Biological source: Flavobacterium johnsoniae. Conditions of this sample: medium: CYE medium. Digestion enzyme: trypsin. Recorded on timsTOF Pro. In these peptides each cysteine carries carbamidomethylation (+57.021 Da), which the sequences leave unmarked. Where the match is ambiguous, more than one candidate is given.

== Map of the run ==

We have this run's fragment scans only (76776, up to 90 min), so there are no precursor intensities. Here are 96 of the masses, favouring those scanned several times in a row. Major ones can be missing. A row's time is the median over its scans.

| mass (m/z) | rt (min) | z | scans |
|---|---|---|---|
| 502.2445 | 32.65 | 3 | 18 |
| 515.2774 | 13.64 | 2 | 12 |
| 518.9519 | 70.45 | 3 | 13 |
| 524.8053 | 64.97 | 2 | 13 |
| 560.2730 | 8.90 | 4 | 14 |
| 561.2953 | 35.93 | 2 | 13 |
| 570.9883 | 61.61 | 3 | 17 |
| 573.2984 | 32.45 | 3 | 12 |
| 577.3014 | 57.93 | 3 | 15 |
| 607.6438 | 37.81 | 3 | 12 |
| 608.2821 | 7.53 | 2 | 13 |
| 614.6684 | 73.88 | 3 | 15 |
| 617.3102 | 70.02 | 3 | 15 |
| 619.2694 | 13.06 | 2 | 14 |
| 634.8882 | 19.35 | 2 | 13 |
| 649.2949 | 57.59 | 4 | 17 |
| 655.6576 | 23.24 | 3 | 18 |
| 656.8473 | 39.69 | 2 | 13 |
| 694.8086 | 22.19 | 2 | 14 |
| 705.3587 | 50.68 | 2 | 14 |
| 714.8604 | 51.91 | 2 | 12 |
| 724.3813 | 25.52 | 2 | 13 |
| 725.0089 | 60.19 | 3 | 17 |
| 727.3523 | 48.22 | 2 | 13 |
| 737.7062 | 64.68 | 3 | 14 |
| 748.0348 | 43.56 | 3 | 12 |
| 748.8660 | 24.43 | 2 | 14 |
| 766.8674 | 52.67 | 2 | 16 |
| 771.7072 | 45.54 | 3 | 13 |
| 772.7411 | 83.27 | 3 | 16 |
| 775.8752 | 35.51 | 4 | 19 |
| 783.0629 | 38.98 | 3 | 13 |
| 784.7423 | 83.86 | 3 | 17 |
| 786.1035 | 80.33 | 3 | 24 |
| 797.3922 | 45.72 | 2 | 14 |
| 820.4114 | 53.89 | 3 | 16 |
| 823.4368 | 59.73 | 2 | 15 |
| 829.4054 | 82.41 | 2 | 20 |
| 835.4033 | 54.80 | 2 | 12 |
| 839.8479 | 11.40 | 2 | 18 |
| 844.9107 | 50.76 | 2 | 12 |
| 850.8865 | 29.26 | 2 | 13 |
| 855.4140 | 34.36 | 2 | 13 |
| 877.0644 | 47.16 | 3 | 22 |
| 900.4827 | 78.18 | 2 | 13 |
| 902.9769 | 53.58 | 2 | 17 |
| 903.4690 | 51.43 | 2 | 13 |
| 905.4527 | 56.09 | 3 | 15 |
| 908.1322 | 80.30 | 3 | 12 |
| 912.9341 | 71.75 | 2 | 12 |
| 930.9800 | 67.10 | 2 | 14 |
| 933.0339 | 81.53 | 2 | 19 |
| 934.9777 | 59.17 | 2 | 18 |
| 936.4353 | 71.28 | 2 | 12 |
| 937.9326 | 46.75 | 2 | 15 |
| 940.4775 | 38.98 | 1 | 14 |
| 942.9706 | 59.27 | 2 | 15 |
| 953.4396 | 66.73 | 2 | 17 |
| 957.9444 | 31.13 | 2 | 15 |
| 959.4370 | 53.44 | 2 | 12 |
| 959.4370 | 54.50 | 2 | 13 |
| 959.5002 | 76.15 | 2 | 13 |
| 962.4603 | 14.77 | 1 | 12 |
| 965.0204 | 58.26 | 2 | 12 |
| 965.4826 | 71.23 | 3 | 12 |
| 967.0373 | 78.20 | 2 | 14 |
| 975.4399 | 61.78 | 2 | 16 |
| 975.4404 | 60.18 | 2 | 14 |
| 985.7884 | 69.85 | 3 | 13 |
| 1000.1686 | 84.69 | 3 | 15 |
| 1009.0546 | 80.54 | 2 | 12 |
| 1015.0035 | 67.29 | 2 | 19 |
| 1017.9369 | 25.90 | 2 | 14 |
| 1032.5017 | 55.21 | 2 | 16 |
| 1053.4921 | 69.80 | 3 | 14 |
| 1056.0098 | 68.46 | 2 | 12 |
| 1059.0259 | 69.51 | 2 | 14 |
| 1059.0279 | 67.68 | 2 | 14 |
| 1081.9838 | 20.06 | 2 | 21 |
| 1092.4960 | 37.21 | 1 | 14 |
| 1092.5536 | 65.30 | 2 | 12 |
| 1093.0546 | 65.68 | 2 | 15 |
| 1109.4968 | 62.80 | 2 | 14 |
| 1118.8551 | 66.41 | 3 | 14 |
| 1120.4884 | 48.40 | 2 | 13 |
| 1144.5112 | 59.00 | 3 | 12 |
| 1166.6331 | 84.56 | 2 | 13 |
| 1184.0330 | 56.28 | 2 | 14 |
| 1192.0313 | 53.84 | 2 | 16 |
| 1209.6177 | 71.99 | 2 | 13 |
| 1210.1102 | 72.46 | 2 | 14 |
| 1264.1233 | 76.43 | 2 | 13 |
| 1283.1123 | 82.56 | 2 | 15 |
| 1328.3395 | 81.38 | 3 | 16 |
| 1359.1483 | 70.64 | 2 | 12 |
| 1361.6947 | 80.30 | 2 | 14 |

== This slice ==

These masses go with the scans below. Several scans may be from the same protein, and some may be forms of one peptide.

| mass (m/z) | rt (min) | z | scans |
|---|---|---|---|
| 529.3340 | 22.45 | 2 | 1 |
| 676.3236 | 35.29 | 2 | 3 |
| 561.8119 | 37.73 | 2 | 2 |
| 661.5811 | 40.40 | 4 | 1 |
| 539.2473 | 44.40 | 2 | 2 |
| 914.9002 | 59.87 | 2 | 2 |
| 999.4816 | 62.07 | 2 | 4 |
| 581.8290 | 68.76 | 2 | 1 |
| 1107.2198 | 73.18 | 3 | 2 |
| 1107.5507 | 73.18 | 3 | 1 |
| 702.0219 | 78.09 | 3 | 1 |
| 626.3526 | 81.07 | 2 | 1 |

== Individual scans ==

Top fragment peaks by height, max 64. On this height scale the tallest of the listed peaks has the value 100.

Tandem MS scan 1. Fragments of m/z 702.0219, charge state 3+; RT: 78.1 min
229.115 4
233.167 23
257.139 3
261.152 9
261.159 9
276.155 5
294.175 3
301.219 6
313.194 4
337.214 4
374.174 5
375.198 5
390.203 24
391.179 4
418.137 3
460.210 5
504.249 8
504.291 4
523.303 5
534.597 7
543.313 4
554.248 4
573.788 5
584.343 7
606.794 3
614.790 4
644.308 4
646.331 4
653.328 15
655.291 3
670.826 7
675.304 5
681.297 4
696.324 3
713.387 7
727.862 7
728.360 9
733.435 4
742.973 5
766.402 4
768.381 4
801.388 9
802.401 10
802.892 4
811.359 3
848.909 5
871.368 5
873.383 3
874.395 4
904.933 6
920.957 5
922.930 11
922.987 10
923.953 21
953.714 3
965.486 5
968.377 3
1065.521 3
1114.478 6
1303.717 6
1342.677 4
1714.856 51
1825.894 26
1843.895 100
Match: FIELFNILDKSETYDEK
Chance of being right: 0.99
From: Uncharacterized protein (SAMN05444388_110120, A0A1M5SST7)
Peak annotations: [(276.155, "y2+"), (391.179, "y3+"), (554.248, "y4+"), (655.291, "y5+"), (871.368, "y7+"), (1114.478, "y9+"), (670.826, "y11++"), (727.862, "y12++"), (801.388, "y13++"), (1714.856, "y14+"), (1843.895, "y15+"), (261.159, "b2+"), (390.203, "b3+"), (1825.894, "y15-H2O+"), (233.167, "a2+"), (504.249, "int ELFN"), (728.360, "y12++ 13C")]

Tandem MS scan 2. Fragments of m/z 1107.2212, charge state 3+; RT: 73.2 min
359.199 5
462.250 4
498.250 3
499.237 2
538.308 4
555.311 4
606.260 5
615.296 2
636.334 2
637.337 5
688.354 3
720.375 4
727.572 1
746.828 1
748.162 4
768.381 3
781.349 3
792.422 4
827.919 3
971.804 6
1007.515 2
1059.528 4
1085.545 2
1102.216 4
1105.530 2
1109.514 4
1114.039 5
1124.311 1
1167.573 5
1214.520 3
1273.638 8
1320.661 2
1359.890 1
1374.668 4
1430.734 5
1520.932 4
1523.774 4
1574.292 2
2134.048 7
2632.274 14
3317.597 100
Match: ATSVTIDPSNVTPEQLAQFNQAQSGVSSSLSR
Chance of being right: 0.90
From: LemA protein (SAMN05444388_113102, A0A1M6S338)
Peak annotations: [(636.334, "y6+"), (792.422, "y8+"), (1007.515, "y10+"), (1320.661, "y13+"), (2134.048, "y20+"), (1167.573, "y22++"), (2632.274, "y25+"), (1430.734, "y27++"), (1574.292, "y30++"), (359.199, "b4+"), (688.354, "b7+"), (1085.545, "b11+"), (555.311, "b6-H2O+")]

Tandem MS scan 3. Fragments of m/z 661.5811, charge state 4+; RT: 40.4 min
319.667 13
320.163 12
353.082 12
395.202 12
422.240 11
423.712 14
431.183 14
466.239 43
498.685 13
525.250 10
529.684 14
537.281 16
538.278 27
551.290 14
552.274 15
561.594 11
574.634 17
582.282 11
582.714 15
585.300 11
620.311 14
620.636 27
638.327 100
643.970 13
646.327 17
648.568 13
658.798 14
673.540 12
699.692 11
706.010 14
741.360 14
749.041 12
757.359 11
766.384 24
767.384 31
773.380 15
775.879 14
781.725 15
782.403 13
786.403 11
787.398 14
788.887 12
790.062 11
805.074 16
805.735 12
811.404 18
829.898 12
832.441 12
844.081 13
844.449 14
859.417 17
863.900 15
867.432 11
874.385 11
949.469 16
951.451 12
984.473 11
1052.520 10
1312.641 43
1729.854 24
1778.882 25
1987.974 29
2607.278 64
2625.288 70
Match: NTALQHSQAVNKEWGNVQTAYQR
Chance of being right: 0.90
From: LemA protein (SAMN05444388_113102, A0A1M6S338)
Peak annotations: [(466.239, "y3+"), (537.281, "y4+"), (638.327, "y5+"), (319.667, "y5++"), (766.384, "y6+"), (706.010, "y18+++"), (786.403, "y20+++"), (951.451, "b9+"), (1778.882, "b16+"), (620.311, "y5-H2O+"), (788.887, "y13-NH3++"), (1987.974, "b18-H2O+")]

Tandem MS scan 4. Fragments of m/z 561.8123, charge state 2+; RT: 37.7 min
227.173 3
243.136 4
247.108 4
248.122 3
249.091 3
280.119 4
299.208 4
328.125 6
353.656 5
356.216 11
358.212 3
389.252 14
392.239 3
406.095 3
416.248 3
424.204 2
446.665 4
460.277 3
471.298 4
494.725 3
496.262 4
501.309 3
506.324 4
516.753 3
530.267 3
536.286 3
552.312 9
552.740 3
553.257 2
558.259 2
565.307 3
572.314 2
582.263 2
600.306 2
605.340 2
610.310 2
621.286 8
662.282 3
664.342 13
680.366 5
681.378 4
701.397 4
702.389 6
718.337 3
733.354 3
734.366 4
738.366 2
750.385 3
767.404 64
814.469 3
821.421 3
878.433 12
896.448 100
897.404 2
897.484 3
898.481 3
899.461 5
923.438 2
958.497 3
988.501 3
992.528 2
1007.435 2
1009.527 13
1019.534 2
Match: LIESQYITR
Chance of being right: 0.99
From: Uncharacterized protein (SAMN05444388_110120, A0A1M5SST7)
Peak annotations: [(389.252, "y3+"), (552.312, "y4+"), (680.366, "y5+"), (767.404, "y6+"), (896.448, "y7+"), (1009.527, "y8+"), (227.173, "b2+"), (356.216, "b3+"), (734.366, "b6+"), (750.385, "y6-NH3+"), (878.433, "y7-H2O+"), (496.262, "y8-H2O++")]

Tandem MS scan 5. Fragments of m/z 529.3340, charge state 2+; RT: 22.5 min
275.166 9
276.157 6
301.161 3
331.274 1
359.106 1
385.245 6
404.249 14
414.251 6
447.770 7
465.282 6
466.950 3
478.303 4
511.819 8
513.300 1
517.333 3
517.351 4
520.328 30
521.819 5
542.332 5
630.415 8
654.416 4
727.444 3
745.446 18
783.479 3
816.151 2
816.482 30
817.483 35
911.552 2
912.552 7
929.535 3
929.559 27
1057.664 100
Match: KIADIIKEK
Chance of being right: 0.99
From: Uncharacterized protein (SAMN05444388_110120, A0A1M5SST7)
Peak annotations: [(276.157, "y2+"), (404.249, "y3+"), (517.333, "y4+"), (630.415, "y5+"), (745.446, "y6+"), (816.482, "y7+"), (929.559, "y8+"), (465.282, "y8++"), (654.416, "b6+"), (911.552, "b8+"), (727.444, "y6-H2O+"), (447.770, "b8-NH3++"), (520.328, "prec-H2O++"), (1057.664, "prec+")]

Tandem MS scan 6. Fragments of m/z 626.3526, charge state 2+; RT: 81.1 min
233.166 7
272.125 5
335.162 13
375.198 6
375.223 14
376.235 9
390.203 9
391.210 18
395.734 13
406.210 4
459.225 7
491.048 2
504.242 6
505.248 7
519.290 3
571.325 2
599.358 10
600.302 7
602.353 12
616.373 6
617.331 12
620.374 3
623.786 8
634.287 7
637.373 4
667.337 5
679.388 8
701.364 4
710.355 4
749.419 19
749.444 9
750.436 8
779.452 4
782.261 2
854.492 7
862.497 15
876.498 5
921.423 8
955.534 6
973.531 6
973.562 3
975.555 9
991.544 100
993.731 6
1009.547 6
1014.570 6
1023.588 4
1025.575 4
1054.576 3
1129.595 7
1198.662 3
Compared with scan 1, this peptide measures about 852.35 Da lighter. Shared peaks include scan 1's b3+. Shifted by that mass: that scan's y14+ to 862.497 (y7+ here), y15+ to 991.544 (y8+ here).
Match: FIELFNILDK
Chance of being right: 0.99
From: Uncharacterized protein (SAMN05444388_110120, A0A1M5SST7)
Peak annotations: [(375.223, "y3+"), (602.353, "y5+"), (749.419, "y6+"), (862.497, "y7+"), (991.544, "y8+"), (390.203, "b3+"), (973.531, "b8-NH3+"), (233.166, "a2+"), (504.242, "int ELFN")]

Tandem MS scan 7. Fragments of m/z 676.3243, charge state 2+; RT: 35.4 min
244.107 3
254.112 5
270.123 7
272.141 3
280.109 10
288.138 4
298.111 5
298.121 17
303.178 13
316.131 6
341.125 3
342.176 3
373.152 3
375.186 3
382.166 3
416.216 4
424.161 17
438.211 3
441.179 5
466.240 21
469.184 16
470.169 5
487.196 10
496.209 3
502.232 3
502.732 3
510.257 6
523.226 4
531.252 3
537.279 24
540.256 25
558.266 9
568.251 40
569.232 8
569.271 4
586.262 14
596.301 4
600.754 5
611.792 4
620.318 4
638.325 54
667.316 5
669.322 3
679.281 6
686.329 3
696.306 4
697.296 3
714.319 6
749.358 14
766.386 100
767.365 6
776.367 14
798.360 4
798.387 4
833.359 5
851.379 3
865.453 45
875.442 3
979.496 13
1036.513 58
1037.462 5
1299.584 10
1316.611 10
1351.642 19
Against scan 3, this peptide measures about 1291.66 Da lighter. Shared peaks include that scan's y3+, y4+, y5+ and y6+.
Match: EWGNVQTAYQR
Chance of being right: 0.99
From: LemA protein (SAMN05444388_113102, A0A1M6S338)
Peak annotations: [(303.178, "y2+"), (466.240, "y3+"), (537.279, "y4+"), (638.325, "y5+"), (766.386, "y6+"), (865.453, "y7+"), (979.496, "y8+"), (1036.513, "y9+"), (611.792, "y10++"), (316.131, "b2+"), (373.152, "b3+"), (487.196, "b4+"), (586.262, "b5+"), (714.319, "b6+"), (620.318, "y5-H2O+"), (749.358, "y6-NH3+"), (375.186, "y6-NH3++"), (510.257, "y9-NH3++"), (298.121, "b2-H2O+"), (469.184, "b4-H2O+"), (470.169, "b4-NH3+"), (568.251, "b5-H2O+"), (569.232, "b5-NH3+"), (696.306, "b6-H2O+"), (697.296, "b6-NH3+"), (288.138, "a2+"), (558.266, "a5+"), (686.329, "a6+"), (667.316, "prec-H2O++"), (1351.642, "prec+"), (244.107, "int WG"), (342.176, "int NVQ")]

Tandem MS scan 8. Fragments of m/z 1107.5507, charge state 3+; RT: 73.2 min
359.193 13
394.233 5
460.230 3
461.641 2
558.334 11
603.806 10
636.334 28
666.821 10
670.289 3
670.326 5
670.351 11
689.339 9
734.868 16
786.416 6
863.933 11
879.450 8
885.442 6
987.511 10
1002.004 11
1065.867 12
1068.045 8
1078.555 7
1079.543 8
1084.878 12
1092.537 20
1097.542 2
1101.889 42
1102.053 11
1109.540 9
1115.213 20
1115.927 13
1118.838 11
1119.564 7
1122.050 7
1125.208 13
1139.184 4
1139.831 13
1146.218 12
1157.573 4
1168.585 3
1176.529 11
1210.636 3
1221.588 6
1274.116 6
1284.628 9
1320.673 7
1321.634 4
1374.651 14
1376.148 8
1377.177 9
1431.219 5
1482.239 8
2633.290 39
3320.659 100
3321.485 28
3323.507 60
Match: ATSVTIDPSNVTPEQLAQFN(+0.98)QAQSGVSSSLSR
Chance of being right: 0.35
Next best: ATSVTIDPSNVTPEQLAQ(+0.98)FNQAQSGVSSSLSR (0.20); ATSVTIDPSNVTPEQ(+0.98)LAQFNQAQSGVSSSLSR (0.15); ATSVTIDPSNVTPEQLAQFNQ(+0.98)AQSGVSSSLSR (0.05); other (0.25)
Too few site-determining ions to place the modification firmly.
From: LemA protein (SAMN05444388_113102, A0A1M6S338), if the peptide is right
Peak annotations for the first candidate: [(636.334, "y6+"), (879.450, "y9+"), (1078.555, "y11+"), (603.806, "y12++"), (1321.634, "y13+"), (734.868, "y14++"), (2633.290, "y25+"), (1374.651, "y26++"), (1431.219, "y27++"), (359.193, "b4+"), (1109.540, "y21-H2O++"), (670.351, "b7-H2O+"), (1168.585, "b12-H2O+"), (1101.889, "prec-NH3+++")]

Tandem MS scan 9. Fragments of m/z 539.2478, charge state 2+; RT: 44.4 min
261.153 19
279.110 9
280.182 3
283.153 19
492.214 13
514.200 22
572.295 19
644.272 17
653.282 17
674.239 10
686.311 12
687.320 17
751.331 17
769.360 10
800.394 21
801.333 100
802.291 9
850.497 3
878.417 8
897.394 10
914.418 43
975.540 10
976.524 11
Match: YIDDYFNK
Chance of being right: 0.99
From: Uncharacterized protein (SAMN05444388_110120, A0A1M5SST7)
Peak annotations: [(261.153, "y2+"), (686.311, "y5+"), (801.333, "y6+"), (914.418, "y7+"), (897.394, "y7-NH3+")]

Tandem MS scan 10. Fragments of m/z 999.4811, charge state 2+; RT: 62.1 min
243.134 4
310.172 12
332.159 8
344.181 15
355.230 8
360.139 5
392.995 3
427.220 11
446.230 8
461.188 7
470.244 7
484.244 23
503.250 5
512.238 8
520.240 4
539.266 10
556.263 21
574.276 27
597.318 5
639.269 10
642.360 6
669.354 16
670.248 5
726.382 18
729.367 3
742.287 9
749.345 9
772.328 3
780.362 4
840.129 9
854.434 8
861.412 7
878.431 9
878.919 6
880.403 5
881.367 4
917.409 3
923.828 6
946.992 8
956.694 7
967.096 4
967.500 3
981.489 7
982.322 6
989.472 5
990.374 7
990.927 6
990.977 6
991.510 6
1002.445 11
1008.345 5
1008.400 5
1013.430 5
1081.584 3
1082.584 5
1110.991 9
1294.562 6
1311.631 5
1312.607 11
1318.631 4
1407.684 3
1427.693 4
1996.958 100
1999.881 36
Match: no peptide assigned

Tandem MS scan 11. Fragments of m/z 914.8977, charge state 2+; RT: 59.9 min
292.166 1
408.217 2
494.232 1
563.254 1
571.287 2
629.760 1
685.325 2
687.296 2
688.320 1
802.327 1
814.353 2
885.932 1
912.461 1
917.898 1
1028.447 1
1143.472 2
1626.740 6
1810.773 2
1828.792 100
Match: SDEEYKYIDDYFNK
Chance of being right: 0.90
From: Uncharacterized protein (SAMN05444388_110120, A0A1M5SST7)
Peak annotations: [(408.217, "y3+"), (571.287, "y4+"), (1626.740, "y12+"), (1028.447, "b8+"), (1143.472, "b9+"), (629.760, "b10++"), (1828.792, "prec+")]

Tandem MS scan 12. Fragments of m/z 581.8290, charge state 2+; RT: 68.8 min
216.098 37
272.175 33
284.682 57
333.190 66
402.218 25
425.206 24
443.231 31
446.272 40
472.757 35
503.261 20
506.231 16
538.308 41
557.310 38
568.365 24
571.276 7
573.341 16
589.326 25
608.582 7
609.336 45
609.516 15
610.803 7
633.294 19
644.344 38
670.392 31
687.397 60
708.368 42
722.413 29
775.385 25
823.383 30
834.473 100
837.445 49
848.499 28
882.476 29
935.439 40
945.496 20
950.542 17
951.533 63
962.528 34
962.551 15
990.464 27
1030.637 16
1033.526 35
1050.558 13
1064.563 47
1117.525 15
Match: SLQFLNEALK
Chance of being right: 0.99
From: histidine kinase (Fjoh_4845, A5FAC3)
Peak annotations: [(687.397, "y6+"), (834.473, "y7+"), (962.528, "y8+"), (538.308, "y9++"), (589.326, "b5+"), (945.496, "y8-NH3+"), (472.757, "y8-H2O++"), (503.261, "int QFLN")]

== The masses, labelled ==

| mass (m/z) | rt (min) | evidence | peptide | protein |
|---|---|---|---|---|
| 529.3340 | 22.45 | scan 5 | KIADIIKEK | Uncharacterized protein (A0A1M5SST7) |
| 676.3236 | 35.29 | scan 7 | EWGNVQTAYQR | LemA protein (A0A1M6S338) |
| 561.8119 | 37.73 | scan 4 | LIESQYITR | Uncharacterized protein (A0A1M5SST7) |
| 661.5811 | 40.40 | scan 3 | NTALQHSQAVNKEWGNVQTAYQR | LemA protein (A0A1M6S338) |
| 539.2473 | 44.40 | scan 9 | YIDDYFNK | Uncharacterized protein (A0A1M5SST7) |
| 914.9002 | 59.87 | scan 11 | SDEEYKYIDDYFNK | Uncharacterized protein (A0A1M5SST7) |
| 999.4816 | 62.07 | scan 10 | unknown | - |
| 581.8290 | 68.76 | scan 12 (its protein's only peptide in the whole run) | SLQFLNEALK | histidine kinase (A5FAC3) (rests on one peptide) |
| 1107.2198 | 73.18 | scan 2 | ATSVTIDPSNVTPEQLAQFNQAQSGVSSSLSR | LemA protein (A0A1M6S338) |
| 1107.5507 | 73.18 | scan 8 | ATSVTIDPSNVTPEQLAQFN(+0.98)QAQSGVSSSLSR (only a guess) | LemA protein (A0A1M6S338), if the peptide is right |
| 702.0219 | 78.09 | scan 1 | FIELFNILDKSETYDEK | Uncharacterized protein (A0A1M5SST7) |
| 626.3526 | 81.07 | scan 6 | FIELFNILDK | Uncharacterized protein (A0A1M5SST7) |

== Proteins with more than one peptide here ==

- Scans 1, 4, 5, 6, 9 and 11: 6 peptides of Uncharacterized protein (SAMN05444388_110120, A0A1M5SST7). These scans cover residues 39-55, 144-152, 197-210 and 500-508 of its 514 residues.
- Scans 2, 3 and 7: 3 peptides of LemA protein (SAMN05444388_113102, A0A1M6S338). These scans cover residues 27-49 and 82-113 of its 194 residues. Scan 8 may belong here too.